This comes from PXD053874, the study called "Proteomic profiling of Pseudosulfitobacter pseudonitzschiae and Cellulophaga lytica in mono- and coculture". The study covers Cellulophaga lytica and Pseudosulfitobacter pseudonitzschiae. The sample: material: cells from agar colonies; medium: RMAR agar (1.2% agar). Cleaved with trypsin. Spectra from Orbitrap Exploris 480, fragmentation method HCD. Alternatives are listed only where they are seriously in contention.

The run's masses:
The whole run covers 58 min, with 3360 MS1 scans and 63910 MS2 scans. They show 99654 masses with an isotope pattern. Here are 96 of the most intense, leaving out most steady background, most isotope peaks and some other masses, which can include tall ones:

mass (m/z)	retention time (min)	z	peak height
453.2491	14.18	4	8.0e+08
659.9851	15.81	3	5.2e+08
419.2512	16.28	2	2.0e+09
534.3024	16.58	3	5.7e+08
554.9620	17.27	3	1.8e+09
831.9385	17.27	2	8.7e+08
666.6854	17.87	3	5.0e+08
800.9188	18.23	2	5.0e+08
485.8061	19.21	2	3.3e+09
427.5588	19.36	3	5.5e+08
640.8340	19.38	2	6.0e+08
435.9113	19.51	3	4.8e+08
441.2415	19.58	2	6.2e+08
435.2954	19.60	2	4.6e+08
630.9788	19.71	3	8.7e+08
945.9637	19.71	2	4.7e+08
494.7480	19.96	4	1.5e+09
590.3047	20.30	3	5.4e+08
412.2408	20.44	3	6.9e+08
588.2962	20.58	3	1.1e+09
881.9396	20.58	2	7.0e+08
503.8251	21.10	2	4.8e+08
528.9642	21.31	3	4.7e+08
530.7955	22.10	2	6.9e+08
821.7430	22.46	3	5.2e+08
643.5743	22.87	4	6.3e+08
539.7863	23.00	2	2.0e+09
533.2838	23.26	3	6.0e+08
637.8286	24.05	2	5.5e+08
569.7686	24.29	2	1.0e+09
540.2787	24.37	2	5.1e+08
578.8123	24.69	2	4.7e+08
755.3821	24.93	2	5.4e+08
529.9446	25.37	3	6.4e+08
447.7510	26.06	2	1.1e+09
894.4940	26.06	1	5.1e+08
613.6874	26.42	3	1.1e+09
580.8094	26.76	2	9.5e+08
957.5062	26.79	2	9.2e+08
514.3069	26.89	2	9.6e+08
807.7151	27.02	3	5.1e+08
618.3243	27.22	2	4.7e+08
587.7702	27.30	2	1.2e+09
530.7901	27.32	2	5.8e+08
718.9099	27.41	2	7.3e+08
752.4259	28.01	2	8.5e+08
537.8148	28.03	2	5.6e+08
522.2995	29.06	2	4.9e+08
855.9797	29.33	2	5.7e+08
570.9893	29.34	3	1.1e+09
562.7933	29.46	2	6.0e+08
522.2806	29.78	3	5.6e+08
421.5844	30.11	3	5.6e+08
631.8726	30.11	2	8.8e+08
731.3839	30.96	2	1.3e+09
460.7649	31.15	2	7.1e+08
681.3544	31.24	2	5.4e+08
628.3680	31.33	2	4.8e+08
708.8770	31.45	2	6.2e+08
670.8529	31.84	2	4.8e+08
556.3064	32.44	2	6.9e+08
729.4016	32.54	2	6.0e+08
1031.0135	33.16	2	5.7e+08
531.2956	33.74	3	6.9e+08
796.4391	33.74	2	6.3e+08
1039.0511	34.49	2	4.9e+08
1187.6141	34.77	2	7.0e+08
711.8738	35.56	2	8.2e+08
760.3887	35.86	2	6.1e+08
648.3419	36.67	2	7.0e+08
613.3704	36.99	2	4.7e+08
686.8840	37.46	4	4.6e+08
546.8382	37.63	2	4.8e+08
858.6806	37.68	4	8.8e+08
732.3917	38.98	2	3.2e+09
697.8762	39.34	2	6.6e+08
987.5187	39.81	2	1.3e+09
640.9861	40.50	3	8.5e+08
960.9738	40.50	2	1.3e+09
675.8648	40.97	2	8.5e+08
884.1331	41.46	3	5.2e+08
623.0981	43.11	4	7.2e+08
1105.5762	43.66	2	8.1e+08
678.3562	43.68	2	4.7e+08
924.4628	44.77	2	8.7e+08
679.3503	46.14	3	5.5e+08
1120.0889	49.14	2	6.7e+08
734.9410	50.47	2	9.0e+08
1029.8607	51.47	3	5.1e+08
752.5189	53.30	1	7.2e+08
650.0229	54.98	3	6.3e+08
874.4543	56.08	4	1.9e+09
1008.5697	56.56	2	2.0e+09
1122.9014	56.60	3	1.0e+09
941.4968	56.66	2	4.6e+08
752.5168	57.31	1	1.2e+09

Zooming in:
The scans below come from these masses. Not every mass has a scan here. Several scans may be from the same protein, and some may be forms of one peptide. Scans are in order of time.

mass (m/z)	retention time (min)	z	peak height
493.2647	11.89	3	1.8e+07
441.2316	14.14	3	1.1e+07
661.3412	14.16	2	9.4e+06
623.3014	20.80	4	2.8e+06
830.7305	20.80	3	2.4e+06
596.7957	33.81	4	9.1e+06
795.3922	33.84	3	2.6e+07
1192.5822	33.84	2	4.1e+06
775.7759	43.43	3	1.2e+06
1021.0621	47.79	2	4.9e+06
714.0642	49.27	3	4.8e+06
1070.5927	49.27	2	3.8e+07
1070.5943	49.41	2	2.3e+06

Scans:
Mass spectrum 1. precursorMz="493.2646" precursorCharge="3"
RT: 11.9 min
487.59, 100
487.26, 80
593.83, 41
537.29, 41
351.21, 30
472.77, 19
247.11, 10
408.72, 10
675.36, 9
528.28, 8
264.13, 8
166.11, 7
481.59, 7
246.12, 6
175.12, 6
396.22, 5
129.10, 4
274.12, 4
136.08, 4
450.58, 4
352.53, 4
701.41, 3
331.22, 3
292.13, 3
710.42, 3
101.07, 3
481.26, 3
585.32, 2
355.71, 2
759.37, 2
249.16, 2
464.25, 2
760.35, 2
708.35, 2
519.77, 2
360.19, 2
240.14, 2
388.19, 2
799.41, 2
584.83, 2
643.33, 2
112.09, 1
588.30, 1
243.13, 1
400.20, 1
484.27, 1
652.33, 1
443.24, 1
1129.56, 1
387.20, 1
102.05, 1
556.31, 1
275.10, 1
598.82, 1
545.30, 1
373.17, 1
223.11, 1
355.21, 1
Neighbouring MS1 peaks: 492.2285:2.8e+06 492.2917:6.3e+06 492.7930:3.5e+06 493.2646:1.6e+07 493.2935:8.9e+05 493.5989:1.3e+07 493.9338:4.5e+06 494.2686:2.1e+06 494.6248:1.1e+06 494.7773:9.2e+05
Fragment ions: 175.12 -> y1+ | 331.22 -> y2+ | 166.11 -> y2++ | 701.41 -> y6+ | 351.21 -> y6++ | 408.72 -> y7++ | 472.77 -> y8++ | 537.29 -> y9++ | 593.83 -> y10++ | 396.22 -> y10+++ | 675.36 -> y11++ | 450.58 -> y11+++ | 292.13 -> b2+ | 652.33 -> b11++ | 443.24 -> y3-NH3+ | 556.31 -> y4-NH3+ | 799.41 -> y7-NH3+ | 400.20 -> y7-NH3++ | 464.25 -> y8-NH3++ | 528.28 -> y9-H2O++ | 584.83 -> y10-H2O++ | 585.32 -> y10-NH3++ | 274.12 -> b2-H2O+ | 275.10 -> b2-NH3+ | 387.20 -> b3-H2O+ | 388.19 -> b3-NH3+ | 759.37 -> b6-H2O+ | 760.35 -> b6-NH3+ | 1129.56 -> b10-H2O+ | 643.33 -> b11-H2O++ | 101.07 -> a1+ | 264.13 -> a2+ | 487.26 -> prec-H2O+++ | 487.59 -> prec-NH3+++ | 243.13 -> int(IE) | 373.17 -> int(EKD) | 102.05 -> E immonium | 112.09 -> R-NH3 immonium | 136.08 -> Y immonium
Likeliest peptide: QYIEKDGALERR, probability 0.99

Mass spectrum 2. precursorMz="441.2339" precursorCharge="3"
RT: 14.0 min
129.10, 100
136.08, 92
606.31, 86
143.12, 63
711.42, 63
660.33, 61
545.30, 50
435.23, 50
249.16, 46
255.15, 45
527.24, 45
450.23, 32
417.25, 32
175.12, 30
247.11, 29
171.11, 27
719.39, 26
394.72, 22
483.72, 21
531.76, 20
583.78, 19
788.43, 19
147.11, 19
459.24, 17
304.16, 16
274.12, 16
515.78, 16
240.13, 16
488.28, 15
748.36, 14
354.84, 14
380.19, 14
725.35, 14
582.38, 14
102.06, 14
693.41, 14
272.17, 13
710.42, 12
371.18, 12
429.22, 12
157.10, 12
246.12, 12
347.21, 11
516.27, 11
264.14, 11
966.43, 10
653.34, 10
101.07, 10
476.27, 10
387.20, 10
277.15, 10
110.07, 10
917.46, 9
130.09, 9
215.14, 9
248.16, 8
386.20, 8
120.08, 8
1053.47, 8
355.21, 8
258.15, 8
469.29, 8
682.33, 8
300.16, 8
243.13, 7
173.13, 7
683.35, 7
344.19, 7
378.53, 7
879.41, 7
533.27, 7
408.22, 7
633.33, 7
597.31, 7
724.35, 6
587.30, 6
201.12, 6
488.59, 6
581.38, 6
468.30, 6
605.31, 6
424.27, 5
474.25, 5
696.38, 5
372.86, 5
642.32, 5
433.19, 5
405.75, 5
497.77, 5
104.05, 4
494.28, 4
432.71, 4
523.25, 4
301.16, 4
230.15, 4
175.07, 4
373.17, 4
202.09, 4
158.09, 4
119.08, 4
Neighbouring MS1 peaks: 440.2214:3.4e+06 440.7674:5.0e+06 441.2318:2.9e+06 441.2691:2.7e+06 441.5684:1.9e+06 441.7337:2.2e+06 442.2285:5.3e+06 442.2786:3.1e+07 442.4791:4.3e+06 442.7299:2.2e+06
Compared with scan 1, this peptide measures about 156.09 Da lighter. Shared peaks include that scan's y1+. Shifted by that mass, divided by the ion's charge: scan 1's y6+ to 545.30 (y5+ here), y8++ to 394.72 (y7++ here), y9++ to 459.24 (y8++ here), y10++ to 515.78 (y9++ here), y11++ to 597.31 (y10++ here).
Fragment ions: 175.12 -> y1+ | 304.16 -> y2+ | 417.25 -> y3+ | 488.28 -> y4+ | 545.30 -> y5+ | 660.33 -> y6+ | 788.43 -> y7+ | 394.72 -> y7++ | 917.46 -> y8+ | 459.24 -> y8++ | 515.78 -> y9++ | 597.31 -> y10++ | 158.09 -> y1-NH3+ | 642.32 -> y6-H2O+ | 386.20 -> y7-NH3++ | 450.23 -> y8-H2O++ | 274.12 -> b2-H2O+ | 387.20 -> b3-H2O+ | 380.19 -> b6-H2O++ | 101.07 -> a1+ | 264.14 -> a2+ | 435.23 -> prec-H2O+++ | 373.17 -> int(EKD) | 102.06 -> E immonium | 136.08 -> Y immonium
Likeliest peptide: QYIEKDGALER, probability 0.90
Likely also present: GVISSMDDRAGSK, charge 3, m/z 441.55; its peaks: 147.11 -> y1+ | 157.10 -> b2+ | 633.33 -> y6+ | 748.36 -> y7+ | 966.43 -> y9+ | 1053.47 -> y10+

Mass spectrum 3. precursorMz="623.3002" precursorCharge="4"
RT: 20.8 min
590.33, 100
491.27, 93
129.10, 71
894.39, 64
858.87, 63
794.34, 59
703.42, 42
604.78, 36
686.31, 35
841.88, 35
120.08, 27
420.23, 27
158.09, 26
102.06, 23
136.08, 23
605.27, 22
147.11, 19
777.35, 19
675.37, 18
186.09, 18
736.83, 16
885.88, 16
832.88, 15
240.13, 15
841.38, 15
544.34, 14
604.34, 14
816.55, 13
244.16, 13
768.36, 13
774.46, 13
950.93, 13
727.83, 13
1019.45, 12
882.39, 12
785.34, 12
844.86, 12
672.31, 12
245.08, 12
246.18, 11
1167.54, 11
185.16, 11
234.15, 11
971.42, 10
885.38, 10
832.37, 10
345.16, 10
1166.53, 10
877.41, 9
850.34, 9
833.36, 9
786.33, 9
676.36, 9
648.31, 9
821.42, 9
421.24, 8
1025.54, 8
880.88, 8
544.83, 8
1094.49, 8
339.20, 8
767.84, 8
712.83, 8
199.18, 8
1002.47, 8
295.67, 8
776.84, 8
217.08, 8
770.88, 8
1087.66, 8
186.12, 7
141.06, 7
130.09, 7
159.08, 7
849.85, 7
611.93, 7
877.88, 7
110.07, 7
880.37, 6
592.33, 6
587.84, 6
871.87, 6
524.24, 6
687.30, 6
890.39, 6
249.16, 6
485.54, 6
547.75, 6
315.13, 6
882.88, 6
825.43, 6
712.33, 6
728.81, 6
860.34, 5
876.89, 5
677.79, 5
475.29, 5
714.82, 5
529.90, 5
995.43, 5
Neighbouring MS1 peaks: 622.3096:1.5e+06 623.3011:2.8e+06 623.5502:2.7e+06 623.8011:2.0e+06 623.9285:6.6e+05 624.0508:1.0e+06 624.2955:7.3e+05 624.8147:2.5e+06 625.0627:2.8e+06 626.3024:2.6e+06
Fragment ions: 147.11 -> y1+ | 246.18 -> y2+ | 420.23 -> y3+ | 491.27 -> y4+ | 590.33 -> y5+ | 295.67 -> y5++ | 703.42 -> y6+ | 774.46 -> y7+ | 186.12 -> b2+ | 995.43 -> b8+ | 547.75 -> b9++ | 604.78 -> b10++ | 686.31 -> b11++ | 736.83 -> b12++ | 794.34 -> b13++ | 529.90 -> b13+++ | 858.87 -> b14++ | 894.39 -> b15++ | 950.93 -> b16++ | 129.10 -> y1-H2O+ | 130.09 -> y1-NH3+ | 677.79 -> b11-NH3++ | 727.83 -> b12-H2O++ | 785.34 -> b13-H2O++ | 850.34 -> b14-NH3++ | 885.38 -> b15-H2O++ | 885.88 -> b15-NH3++ | 217.08 -> int(TD) | 245.08 -> int(DE) | 345.16 -> int(VAC[+71.0371]) | 102.06 -> E immonium | 110.07 -> H immonium | 136.08 -> Y immonium
Likeliest peptide: GKYEEHHNVNYTDEALVAC[+71.0371]VK, probability 0.90

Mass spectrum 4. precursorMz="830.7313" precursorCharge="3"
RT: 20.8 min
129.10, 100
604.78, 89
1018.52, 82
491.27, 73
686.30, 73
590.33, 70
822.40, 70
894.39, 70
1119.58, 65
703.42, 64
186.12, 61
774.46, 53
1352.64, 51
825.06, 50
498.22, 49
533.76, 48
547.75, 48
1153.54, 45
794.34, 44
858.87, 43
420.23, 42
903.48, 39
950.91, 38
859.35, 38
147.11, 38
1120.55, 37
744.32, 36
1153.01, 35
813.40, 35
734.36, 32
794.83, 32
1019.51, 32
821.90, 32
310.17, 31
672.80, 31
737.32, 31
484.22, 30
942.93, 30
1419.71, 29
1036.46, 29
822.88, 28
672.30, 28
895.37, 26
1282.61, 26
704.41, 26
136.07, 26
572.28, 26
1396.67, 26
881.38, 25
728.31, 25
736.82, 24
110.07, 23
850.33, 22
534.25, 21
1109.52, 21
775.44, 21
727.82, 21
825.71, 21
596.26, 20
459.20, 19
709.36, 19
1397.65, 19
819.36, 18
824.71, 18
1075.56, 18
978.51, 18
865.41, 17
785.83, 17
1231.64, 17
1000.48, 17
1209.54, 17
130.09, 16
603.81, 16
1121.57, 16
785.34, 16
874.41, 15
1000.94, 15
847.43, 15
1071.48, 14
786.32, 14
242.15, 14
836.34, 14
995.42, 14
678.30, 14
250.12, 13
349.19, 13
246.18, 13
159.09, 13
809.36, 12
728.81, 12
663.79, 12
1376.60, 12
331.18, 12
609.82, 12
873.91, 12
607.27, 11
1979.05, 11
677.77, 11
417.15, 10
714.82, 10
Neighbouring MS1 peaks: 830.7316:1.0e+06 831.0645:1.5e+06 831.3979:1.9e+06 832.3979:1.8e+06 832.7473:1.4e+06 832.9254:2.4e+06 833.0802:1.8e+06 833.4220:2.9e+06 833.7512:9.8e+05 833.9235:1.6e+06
The same neutral mass as scan 3, at another charge and at about the same time. Shared peaks include scan 3's b16++, y1+, y2+, y3+, y4+, y5+, y6+ and y7+.
Fragment ions: 147.11 -> y1+ | 246.18 -> y2+ | 420.23 -> y3+ | 491.27 -> y4+ | 590.33 -> y5+ | 703.42 -> y6+ | 774.46 -> y7+ | 903.48 -> y8+ | 1018.52 -> y9+ | 1119.58 -> y10+ | 1396.67 -> y12+ | 873.91 -> y15++ | 1071.48 -> y18++ | 186.12 -> b2+ | 349.19 -> b3+ | 607.27 -> b5+ | 744.32 -> b6+ | 881.38 -> b7+ | 995.42 -> b8+ | 498.22 -> b8++ | 547.75 -> b9++ | 604.78 -> b10++ | 686.30 -> b11++ | 736.82 -> b12++ | 794.34 -> b13++ | 858.87 -> b14++ | 894.39 -> b15++ | 950.91 -> b16++ | 1000.48 -> b17++ | 129.10 -> y1-H2O+ | 130.09 -> y1-NH3+ | 865.41 -> y15-NH3++ | 331.18 -> b3-H2O+ | 596.26 -> b10-NH3++ | 727.82 -> b12-H2O++ | 728.31 -> b12-NH3++ | 785.34 -> b13-H2O++ | 785.83 -> b13-NH3++ | 824.71 -> prec-H2O+++ | 825.06 -> prec-NH3+++ | 110.07 -> H immonium | 136.07 -> Y immonium | 737.32 -> b12++ 13C
Likeliest peptide: GKYEEHHNVNYTDEALVAC[+71.0371]VK, probability 0.90

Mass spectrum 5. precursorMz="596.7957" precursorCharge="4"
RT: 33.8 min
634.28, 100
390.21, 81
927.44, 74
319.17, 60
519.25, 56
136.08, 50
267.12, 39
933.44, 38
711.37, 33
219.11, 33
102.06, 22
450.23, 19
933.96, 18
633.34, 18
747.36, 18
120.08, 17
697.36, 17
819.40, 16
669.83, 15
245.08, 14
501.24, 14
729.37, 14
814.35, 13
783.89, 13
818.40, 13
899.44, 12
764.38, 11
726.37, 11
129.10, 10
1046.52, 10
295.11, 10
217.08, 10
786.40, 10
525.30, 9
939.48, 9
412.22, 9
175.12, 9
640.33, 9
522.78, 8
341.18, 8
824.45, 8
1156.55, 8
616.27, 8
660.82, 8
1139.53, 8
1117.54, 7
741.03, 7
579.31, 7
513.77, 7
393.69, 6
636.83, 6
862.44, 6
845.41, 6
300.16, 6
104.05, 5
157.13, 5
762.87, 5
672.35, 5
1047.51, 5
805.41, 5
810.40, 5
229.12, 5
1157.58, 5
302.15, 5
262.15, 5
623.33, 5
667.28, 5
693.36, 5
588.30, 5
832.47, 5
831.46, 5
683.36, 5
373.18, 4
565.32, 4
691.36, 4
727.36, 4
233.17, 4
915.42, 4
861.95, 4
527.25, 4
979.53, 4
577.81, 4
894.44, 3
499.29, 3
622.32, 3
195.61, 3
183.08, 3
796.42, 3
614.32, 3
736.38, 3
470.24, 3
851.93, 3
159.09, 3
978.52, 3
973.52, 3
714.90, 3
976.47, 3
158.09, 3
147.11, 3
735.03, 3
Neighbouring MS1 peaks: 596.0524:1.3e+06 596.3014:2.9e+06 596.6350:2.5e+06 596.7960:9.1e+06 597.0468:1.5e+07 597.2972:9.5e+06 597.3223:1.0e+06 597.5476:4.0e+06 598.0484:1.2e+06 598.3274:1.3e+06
Fragment ions: 175.12 -> y1+ | 262.15 -> y2+ | 319.17 -> y3+ | 390.21 -> y4+ | 195.61 -> y4++ | 519.25 -> y5+ | 634.28 -> y6+ | 747.36 -> y7+ | 818.40 -> y8+ | 1046.52 -> y10+ | 1117.54 -> y11+ | 623.33 -> y12++ | 729.37 -> y14++ | 697.36 -> y19+++ | 741.03 -> y20+++ | 295.11 -> b2+ | 667.28 -> b5+ | 814.35 -> b6+ | 927.44 -> b7+ | 1139.53 -> b9+ | 669.83 -> b11++ | 726.37 -> b12++ | 783.89 -> b13++ | 819.40 -> b14++ | 158.09 -> y1-NH3+ | 302.15 -> y3-NH3+ | 373.18 -> y4-NH3+ | 501.24 -> y5-H2O+ | 616.27 -> y6-H2O+ | 915.42 -> y9-H2O+ | 614.32 -> y12-H2O++ | 660.82 -> b11-H2O++ | 810.40 -> b14-H2O++ | 267.12 -> a2+ | 899.44 -> a7+ | 217.08 -> int(TD) | 229.12 -> int(ID) | 245.08 -> int(DE) | 300.16 -> int(AID) | 341.18 -> int(PDK) | 412.22 -> int(PDKA) | 525.30 -> int(PDKAI) | 640.33 -> int(PDKAID) | 102.06 -> E immonium | 104.05 -> M immonium | 120.08 -> F immonium | 136.08 -> Y immonium
Likeliest peptide: YMTDRFLPDKAIDALDEAGSR, probability 0.99

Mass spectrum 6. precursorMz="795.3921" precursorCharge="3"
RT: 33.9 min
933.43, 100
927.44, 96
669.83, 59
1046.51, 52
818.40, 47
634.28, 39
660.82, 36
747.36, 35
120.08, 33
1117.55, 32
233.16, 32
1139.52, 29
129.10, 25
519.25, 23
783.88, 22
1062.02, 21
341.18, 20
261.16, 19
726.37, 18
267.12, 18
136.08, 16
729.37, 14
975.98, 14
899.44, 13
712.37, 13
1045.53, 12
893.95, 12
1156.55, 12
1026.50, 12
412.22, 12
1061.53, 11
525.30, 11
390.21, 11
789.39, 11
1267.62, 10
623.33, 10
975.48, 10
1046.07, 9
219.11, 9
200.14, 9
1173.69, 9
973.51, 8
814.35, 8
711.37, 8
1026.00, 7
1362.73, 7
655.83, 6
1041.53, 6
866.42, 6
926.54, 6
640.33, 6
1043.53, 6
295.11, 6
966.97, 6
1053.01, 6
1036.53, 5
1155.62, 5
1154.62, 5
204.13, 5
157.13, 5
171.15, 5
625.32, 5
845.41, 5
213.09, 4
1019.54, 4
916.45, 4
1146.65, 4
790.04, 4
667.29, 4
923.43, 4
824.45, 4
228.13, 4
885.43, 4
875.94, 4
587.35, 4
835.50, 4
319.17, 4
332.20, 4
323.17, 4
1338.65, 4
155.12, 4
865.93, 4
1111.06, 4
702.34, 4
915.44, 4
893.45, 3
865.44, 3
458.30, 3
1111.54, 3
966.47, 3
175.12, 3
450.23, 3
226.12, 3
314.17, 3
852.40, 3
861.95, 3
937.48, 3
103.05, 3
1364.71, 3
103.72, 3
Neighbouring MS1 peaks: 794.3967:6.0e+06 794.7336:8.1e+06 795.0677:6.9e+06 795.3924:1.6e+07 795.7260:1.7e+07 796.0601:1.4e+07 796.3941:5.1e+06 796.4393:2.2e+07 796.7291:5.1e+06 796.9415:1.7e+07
The same neutral mass as scan 5, at another charge and at about the same time. Shared peaks include scan 5's y5+, y6+, y7+, y8+, y10+, y11+, y12++ and y14++.
Fragment ions: 175.12 -> y1+ | 319.17 -> y3+ | 390.21 -> y4+ | 519.25 -> y5+ | 634.28 -> y6+ | 747.36 -> y7+ | 818.40 -> y8+ | 933.43 -> y9+ | 1046.51 -> y10+ | 1117.55 -> y11+ | 623.33 -> y12++ | 729.37 -> y14++ | 1045.53 -> y19++ | 295.11 -> b2+ | 667.29 -> b5+ | 814.35 -> b6+ | 927.44 -> b7+ | 1139.52 -> b9+ | 1267.62 -> b10+ | 1338.65 -> b11+ | 669.83 -> b11++ | 726.37 -> b12++ | 783.88 -> b13++ | 875.94 -> b15++ | 1062.02 -> b19++ | 1036.53 -> y19-H2O++ | 660.82 -> b11-H2O++ | 267.12 -> a2+ | 899.44 -> a7+ | 789.39 -> prec-H2O+++ | 200.14 -> int(KA) | 213.09 -> int(PD) | 233.16 -> int(FL-CO) | 261.16 -> int(FL) | 341.18 -> int(PDK) | 412.22 -> int(PDKA) | 525.30 -> int(PDKAI) | 640.33 -> int(PDKAID) | 120.08 -> F immonium | 136.08 -> Y immonium
Likeliest peptide: YMTDRFLPDKAIDALDEAGSR, probability 0.99

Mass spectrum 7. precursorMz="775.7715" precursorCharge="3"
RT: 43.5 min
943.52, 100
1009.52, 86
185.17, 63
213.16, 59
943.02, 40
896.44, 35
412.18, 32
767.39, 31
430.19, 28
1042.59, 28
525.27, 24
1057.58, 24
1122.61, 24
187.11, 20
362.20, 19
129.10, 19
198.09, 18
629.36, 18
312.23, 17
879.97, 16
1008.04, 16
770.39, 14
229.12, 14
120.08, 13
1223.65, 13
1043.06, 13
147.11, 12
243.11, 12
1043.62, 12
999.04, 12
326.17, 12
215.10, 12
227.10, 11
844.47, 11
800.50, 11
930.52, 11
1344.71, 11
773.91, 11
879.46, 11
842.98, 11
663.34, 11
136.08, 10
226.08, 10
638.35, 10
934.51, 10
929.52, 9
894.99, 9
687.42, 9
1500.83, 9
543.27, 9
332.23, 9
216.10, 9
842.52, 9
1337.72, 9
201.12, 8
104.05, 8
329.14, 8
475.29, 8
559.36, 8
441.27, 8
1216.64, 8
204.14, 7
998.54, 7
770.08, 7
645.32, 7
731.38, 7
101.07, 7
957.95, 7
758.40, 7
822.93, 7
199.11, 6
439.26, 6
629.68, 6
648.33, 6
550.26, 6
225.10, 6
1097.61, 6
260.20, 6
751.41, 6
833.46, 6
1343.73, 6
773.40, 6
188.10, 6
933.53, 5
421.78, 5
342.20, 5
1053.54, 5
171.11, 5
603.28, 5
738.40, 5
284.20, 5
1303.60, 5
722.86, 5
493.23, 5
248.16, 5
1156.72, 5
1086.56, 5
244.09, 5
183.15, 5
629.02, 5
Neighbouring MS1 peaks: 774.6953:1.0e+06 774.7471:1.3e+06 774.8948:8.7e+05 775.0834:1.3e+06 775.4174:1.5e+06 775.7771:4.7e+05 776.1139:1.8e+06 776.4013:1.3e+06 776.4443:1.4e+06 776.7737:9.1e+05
Fragment ions: 147.11 -> y1+ | 204.14 -> y2+ | 332.23 -> y3+ | 559.36 -> y5+ | 687.42 -> y6+ | 800.50 -> y7+ | 1500.83 -> y13+ | 943.02 -> y17++ | 213.16 -> b2+ | 312.23 -> b3+ | 441.27 -> b4+ | 129.10 -> y1-H2O+ | 187.11 -> y2-NH3+ | 934.51 -> y17-NH3++ | 998.54 -> y18-H2O++ | 999.04 -> y18-NH3++ | 185.17 -> a2+ | 326.17 -> int(VEP) | 342.20 -> int(IVE) | 101.07 -> Q immonium
Likeliest peptide: VIVEPTSVDETIEILQNIKGK, probability 0.99

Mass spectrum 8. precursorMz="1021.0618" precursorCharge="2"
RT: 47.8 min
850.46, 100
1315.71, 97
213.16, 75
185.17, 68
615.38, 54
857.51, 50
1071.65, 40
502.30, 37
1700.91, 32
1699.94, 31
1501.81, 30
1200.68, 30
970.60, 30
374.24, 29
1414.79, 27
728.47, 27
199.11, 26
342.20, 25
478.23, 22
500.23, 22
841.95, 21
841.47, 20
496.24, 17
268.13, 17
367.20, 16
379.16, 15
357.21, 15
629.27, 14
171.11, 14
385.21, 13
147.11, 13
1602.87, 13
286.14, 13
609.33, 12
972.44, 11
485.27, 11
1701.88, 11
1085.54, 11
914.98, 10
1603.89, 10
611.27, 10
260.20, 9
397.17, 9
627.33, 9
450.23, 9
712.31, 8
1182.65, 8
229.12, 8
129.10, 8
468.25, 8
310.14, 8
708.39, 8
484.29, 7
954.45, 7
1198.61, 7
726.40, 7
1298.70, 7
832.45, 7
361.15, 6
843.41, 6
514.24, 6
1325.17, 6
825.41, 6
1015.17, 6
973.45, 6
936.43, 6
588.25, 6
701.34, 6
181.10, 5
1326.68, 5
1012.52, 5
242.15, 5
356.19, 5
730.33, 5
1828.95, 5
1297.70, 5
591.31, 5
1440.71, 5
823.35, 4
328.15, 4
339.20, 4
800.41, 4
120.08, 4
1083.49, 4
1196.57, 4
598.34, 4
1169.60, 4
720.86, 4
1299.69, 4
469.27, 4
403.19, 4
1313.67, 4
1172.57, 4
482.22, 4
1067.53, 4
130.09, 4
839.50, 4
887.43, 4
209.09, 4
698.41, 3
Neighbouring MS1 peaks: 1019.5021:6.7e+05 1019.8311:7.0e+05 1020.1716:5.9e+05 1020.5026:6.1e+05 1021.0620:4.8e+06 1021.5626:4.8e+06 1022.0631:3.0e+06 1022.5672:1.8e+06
Fragment ions: 147.11 -> y1+ | 260.20 -> y2+ | 374.24 -> y3+ | 502.30 -> y4+ | 615.38 -> y5+ | 728.47 -> y6+ | 857.51 -> y7+ | 970.60 -> y8+ | 1071.65 -> y9+ | 1200.68 -> y10+ | 1315.71 -> y11+ | 1414.79 -> y12+ | 1501.81 -> y13+ | 1602.87 -> y14+ | 1699.94 -> y15+ | 850.46 -> y15++ | 1828.95 -> y16+ | 914.98 -> y16++ | 213.16 -> b2+ | 342.20 -> b3+ | 627.33 -> b6+ | 726.40 -> b7+ | 1313.67 -> b12+ | 129.10 -> y1-H2O+ | 130.09 -> y1-NH3+ | 357.21 -> y3-NH3+ | 484.29 -> y4-H2O+ | 485.27 -> y4-NH3+ | 839.50 -> y7-H2O+ | 1297.70 -> y11-H2O+ | 1298.70 -> y11-NH3+ | 841.47 -> y15-H2O++ | 841.95 -> y15-NH3++ | 609.33 -> b6-H2O+ | 708.39 -> b7-H2O+ | 185.17 -> a2+ | 698.41 -> a7+ | 171.11 -> int(PT-CO) | 181.10 -> int(PT-H2O) | 199.11 -> int(PT) | 229.12 -> int(VE) | 242.15 -> int(LQ) | 268.13 -> int(PTS-H2O) | 286.14 -> int(PTS) | 310.14 -> int(EPT-H2O) | 328.15 -> int(EPT) | 356.19 -> int(LQN) | 385.21 -> int(PTSV) | 500.23 -> int(PTSVD) | 629.27 -> int(PTSVDE)
Likeliest peptide: IVEPTSVDETIEILQNIK, probability 0.99

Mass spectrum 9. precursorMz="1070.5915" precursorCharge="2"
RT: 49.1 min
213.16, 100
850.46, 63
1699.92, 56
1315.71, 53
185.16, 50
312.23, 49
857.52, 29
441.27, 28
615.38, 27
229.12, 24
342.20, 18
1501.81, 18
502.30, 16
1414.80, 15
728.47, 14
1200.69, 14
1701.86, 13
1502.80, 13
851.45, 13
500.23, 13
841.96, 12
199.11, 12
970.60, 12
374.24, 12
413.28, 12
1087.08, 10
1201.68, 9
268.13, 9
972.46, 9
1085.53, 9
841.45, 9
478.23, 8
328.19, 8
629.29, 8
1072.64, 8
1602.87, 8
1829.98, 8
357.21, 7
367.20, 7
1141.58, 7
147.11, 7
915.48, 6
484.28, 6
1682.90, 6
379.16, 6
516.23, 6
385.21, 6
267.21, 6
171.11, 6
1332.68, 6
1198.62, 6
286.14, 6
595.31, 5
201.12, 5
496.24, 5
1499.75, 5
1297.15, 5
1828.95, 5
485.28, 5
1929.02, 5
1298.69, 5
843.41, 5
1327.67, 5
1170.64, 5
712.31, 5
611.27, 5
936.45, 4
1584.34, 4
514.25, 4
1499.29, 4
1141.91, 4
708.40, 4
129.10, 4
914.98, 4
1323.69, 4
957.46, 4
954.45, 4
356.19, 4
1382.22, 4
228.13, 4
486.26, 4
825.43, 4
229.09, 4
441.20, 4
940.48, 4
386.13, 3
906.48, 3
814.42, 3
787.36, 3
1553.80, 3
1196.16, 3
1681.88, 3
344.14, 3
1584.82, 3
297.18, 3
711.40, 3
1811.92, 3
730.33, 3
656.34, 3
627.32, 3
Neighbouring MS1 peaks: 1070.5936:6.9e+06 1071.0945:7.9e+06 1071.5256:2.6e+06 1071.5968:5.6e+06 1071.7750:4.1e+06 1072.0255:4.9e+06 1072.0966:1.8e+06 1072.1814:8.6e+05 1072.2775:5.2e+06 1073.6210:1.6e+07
Compared with scan 8, the neutral mass is about 99.06 Da heavier. The peaks in common include scan 8's y11+, y12+, y13+, y14+, y15+, y15++, y16+ and y16++. Shifted by that mass: scan 8's b2+ to 312.23 (b3+ here), b3+ to 441.27 (b4+ here).
Fragment ions: 147.11 -> y1+ | 374.24 -> y3+ | 502.30 -> y4+ | 615.38 -> y5+ | 728.47 -> y6+ | 857.52 -> y7+ | 970.60 -> y8+ | 1200.69 -> y10+ | 1315.71 -> y11+ | 1414.80 -> y12+ | 1501.81 -> y13+ | 1602.87 -> y14+ | 1699.92 -> y15+ | 850.46 -> y15++ | 1828.95 -> y16+ | 914.98 -> y16++ | 213.16 -> b2+ | 312.23 -> b3+ | 441.27 -> b4+ | 129.10 -> y1-H2O+ | 357.21 -> y3-NH3+ | 485.28 -> y4-NH3+ | 1298.69 -> y11-NH3+ | 1681.88 -> y15-H2O+ | 1682.90 -> y15-NH3+ | 841.45 -> y15-H2O++ | 841.96 -> y15-NH3++ | 1811.92 -> y16-NH3+ | 906.48 -> y16-NH3++ | 708.40 -> b7-H2O+ | 185.16 -> a2+ | 413.28 -> a4+ | 171.11 -> int(PT-CO) | 199.11 -> int(PT) | 201.12 -> int(VE-CO) | 228.13 -> int(NI) | 229.12 -> int(VE) | 268.13 -> int(PTS-H2O) | 286.14 -> int(PTS) | 342.20 -> int(IVE) | 344.14 -> int(VDE) | 356.19 -> int(LQN) | 385.21 -> int(PTSV) | 500.23 -> int(PTSVD) | 915.48 -> y16++ 13C
Likeliest peptide: VIVEPTSVDETIEILQNIK, probability 0.99

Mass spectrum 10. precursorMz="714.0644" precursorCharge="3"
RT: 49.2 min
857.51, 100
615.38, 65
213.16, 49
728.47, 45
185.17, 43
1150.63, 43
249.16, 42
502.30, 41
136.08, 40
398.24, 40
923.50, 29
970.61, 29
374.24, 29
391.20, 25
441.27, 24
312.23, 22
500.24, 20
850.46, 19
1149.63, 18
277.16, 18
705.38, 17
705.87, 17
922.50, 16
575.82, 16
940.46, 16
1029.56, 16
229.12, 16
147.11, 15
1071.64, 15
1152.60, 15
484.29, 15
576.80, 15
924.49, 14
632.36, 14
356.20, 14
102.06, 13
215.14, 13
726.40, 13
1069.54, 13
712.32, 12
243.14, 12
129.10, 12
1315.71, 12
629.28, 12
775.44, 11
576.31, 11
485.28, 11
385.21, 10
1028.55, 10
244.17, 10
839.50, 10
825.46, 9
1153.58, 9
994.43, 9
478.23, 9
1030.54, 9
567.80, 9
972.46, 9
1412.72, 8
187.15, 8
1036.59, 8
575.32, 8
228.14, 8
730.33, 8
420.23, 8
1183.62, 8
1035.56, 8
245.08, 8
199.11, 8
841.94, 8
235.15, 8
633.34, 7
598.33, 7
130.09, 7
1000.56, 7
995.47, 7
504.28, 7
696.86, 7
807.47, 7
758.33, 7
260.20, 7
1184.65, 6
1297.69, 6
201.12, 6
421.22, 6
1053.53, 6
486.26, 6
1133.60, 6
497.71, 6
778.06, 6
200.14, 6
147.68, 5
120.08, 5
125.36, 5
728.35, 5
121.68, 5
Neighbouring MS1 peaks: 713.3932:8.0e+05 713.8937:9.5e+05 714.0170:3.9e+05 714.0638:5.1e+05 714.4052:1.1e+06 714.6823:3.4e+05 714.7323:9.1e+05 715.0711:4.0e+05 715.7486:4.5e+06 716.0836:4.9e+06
Same neutral mass as scan 9, at another charge and at about the same time. Shared peaks include that scan's y3+, y4+, y5+, y6+, y7+, y8+, y11+ and y15++.
Fragment ions: 147.11 -> y1+ | 260.20 -> y2+ | 374.24 -> y3+ | 502.30 -> y4+ | 615.38 -> y5+ | 728.47 -> y6+ | 857.51 -> y7+ | 970.61 -> y8+ | 1071.64 -> y9+ | 1315.71 -> y11+ | 850.46 -> y15++ | 213.16 -> b2+ | 312.23 -> b3+ | 441.27 -> b4+ | 726.40 -> b7+ | 825.46 -> b8+ | 1069.54 -> b10+ | 1412.72 -> b13+ | 129.10 -> y1-H2O+ | 130.09 -> y1-NH3+ | 484.29 -> y4-H2O+ | 485.28 -> y4-NH3+ | 243.14 -> y4-NH3++ | 839.50 -> y7-H2O+ | 1297.69 -> y11-H2O+ | 841.94 -> y15-NH3++ | 807.47 -> b8-H2O+ | 922.50 -> b9-H2O+ | 1152.60 -> b11-H2O+ | 185.17 -> a2+ | 187.15 -> int(TI-CO) | 199.11 -> int(PT) | 200.14 -> int(NI-CO) | 201.12 -> int(VE-CO) | 215.14 -> int(TI) | 228.14 -> int(NI) | 229.12 -> int(VE) | 245.08 -> int(DE) | 356.20 -> int(LQN) | 385.21 -> int(PTSV) | 500.24 -> int(PTSVD) | 629.28 -> int(PTSVDE) | 102.06 -> E immonium
Likeliest peptide: VIVEPTSVDETIEILQNIK, probability 0.99

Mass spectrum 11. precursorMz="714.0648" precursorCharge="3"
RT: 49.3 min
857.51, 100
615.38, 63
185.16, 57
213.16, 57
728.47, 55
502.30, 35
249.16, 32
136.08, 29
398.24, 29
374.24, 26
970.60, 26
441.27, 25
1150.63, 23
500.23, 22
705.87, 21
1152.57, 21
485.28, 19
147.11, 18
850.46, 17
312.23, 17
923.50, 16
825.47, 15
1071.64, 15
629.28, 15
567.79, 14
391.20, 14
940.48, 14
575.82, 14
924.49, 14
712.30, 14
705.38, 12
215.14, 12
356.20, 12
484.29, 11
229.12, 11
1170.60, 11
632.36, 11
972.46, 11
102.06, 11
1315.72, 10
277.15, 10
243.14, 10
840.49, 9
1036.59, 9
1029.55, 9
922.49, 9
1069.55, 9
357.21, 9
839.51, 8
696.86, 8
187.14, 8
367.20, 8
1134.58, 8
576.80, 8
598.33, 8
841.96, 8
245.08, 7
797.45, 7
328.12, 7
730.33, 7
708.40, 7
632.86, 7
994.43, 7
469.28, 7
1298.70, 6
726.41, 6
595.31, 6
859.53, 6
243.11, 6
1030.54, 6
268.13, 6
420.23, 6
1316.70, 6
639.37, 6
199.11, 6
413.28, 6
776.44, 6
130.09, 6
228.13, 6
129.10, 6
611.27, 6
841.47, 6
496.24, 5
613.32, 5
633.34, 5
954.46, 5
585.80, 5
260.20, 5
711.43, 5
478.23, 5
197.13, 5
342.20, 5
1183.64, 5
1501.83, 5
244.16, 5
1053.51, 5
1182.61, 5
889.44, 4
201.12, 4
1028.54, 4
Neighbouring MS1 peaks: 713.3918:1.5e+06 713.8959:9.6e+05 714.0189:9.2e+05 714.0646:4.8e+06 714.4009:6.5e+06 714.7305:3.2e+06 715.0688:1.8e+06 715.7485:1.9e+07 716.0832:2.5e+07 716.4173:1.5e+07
The same precursor as scan 10 and at about the same time. Recurring here: that scan's y4+, y5+, y6+, y7+, y8+, y9+, y11+ and y15++.
Fragment ions: 147.11 -> y1+ | 260.20 -> y2+ | 374.24 -> y3+ | 502.30 -> y4+ | 615.38 -> y5+ | 728.47 -> y6+ | 857.51 -> y7+ | 970.60 -> y8+ | 1071.64 -> y9+ | 1315.72 -> y11+ | 1501.83 -> y13+ | 850.46 -> y15++ | 213.16 -> b2+ | 312.23 -> b3+ | 441.27 -> b4+ | 639.37 -> b6+ | 726.41 -> b7+ | 825.47 -> b8+ | 1069.55 -> b10+ | 1170.60 -> b11+ | 129.10 -> y1-H2O+ | 130.09 -> y1-NH3+ | 357.21 -> y3-NH3+ | 484.29 -> y4-H2O+ | 485.28 -> y4-NH3+ | 243.14 -> y4-NH3++ | 839.51 -> y7-H2O+ | 840.49 -> y7-NH3+ | 1298.70 -> y11-NH3+ | 841.47 -> y15-H2O++ | 841.96 -> y15-NH3++ | 922.49 -> b9-H2O+ | 1152.57 -> b11-H2O+ | 185.16 -> a2+ | 413.28 -> a4+ | 708.40 -> prec-NH3+++ | 187.14 -> int(TI-CO) | 197.13 -> int(TI-H2O) | 199.11 -> int(PT) | 201.12 -> int(VE-CO) | 215.14 -> int(TI) | 228.13 -> int(NI) | 229.12 -> int(VE) | 243.11 -> int(QN) | 245.08 -> int(DE) | 342.20 -> int(IVE) | 356.20 -> int(LQN) | 469.28 -> int(ILQN) | 500.23 -> int(PTSVD) | 629.28 -> int(PTSVDE) | 102.06 -> E immonium
Likeliest peptide: VIVEPTSVDETIEILQNIK, probability 0.99

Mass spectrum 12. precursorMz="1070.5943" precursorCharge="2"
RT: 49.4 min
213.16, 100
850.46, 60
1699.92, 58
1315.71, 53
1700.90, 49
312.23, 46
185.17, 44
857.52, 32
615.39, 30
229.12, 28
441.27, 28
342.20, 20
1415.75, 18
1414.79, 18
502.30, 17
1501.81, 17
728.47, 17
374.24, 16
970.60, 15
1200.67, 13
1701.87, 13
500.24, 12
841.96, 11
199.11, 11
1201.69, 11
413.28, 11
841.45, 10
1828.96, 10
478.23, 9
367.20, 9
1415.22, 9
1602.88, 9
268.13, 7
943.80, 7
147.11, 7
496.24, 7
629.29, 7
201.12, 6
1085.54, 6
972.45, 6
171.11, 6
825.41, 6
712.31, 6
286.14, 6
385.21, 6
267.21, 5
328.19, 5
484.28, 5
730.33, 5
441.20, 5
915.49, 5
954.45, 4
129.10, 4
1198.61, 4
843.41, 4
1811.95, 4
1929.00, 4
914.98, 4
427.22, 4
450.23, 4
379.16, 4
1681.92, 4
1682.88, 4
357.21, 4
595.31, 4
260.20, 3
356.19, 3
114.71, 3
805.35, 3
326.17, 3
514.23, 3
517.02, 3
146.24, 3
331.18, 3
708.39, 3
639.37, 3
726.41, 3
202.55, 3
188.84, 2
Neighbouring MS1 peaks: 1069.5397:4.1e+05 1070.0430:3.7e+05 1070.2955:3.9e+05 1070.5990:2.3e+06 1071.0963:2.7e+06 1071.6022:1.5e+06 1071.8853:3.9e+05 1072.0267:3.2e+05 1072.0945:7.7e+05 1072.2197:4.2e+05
The same neutral mass as scan 11, at another charge and at about the same time. Recurring here: that scan's y4+, y5+, y6+, y7+, y8+, y11+, y13+ and y15++.
Fragment ions: 147.11 -> y1+ | 260.20 -> y2+ | 374.24 -> y3+ | 502.30 -> y4+ | 615.39 -> y5+ | 728.47 -> y6+ | 857.52 -> y7+ | 970.60 -> y8+ | 1200.67 -> y10+ | 1315.71 -> y11+ | 1414.79 -> y12+ | 1501.81 -> y13+ | 1602.88 -> y14+ | 1699.92 -> y15+ | 850.46 -> y15++ | 1828.96 -> y16+ | 914.98 -> y16++ | 213.16 -> b2+ | 312.23 -> b3+ | 441.27 -> b4+ | 639.37 -> b6+ | 726.41 -> b7+ | 129.10 -> y1-H2O+ | 357.21 -> y3-NH3+ | 1681.92 -> y15-H2O+ | 1682.88 -> y15-NH3+ | 841.45 -> y15-H2O++ | 841.96 -> y15-NH3++ | 1811.95 -> y16-NH3+ | 708.39 -> b7-H2O+ | 185.17 -> a2+ | 413.28 -> a4+ | 171.11 -> int(PT-CO) | 199.11 -> int(PT) | 201.12 -> int(VE-CO) | 229.12 -> int(VE) | 268.13 -> int(PTS-H2O) | 286.14 -> int(PTS) | 326.17 -> int(VEP) | 342.20 -> int(IVE) | 356.19 -> int(LQN) | 385.21 -> int(PTSV) | 427.22 -> int(VEPT) | 500.24 -> int(PTSVD)
Likeliest peptide: VIVEPTSVDETIEILQNIK, probability 0.99

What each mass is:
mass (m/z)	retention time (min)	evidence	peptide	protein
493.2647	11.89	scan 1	QYIEKDGALERR	ATPase AAA-2 domain protein (F0RHG4)
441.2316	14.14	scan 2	QYIEKDGALER	ATPase AAA-2 domain protein (F0RHG4)
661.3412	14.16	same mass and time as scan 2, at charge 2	QYIEKDGALER	ATPase AAA-2 domain protein (F0RHG4)
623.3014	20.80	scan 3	GKYEEHHNVNYTDEALVAC[+71.0371]VK	ATPase AAA-2 domain protein (F0RHG4)
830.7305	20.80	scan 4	GKYEEHHNVNYTDEALVAC[+71.0371]VK	ATPase AAA-2 domain protein (F0RHG4)
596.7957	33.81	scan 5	YMTDRFLPDKAIDALDEAGSR	ATPase AAA-2 domain protein (F0RHG4)
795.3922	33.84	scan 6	YMTDRFLPDKAIDALDEAGSR	ATPase AAA-2 domain protein (F0RHG4)
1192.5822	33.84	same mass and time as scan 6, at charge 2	YMTDRFLPDKAIDALDEAGSR	ATPase AAA-2 domain protein (F0RHG4)
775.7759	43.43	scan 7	VIVEPTSVDETIEILQNIKGK	ATPase AAA-2 domain protein (F0RHG4)
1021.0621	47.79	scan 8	IVEPTSVDETIEILQNIK	ATPase AAA-2 domain protein (F0RHG4)
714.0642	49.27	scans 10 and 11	VIVEPTSVDETIEILQNIK	ATPase AAA-2 domain protein (F0RHG4)
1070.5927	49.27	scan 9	VIVEPTSVDETIEILQNIK	ATPase AAA-2 domain protein (F0RHG4)
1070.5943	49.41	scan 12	VIVEPTSVDETIEILQNIK	ATPase AAA-2 domain protein (F0RHG4)

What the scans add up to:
- Scans 1, 2, 3, 4, 5, 6, 7, 8, 9, 10, 11 and 12: 7 peptides of ATPase AAA-2 domain protein (Celly_2413, F0RHG4). These scans cover residues 354-365, 369-408 and 413-433 of its 850 residues.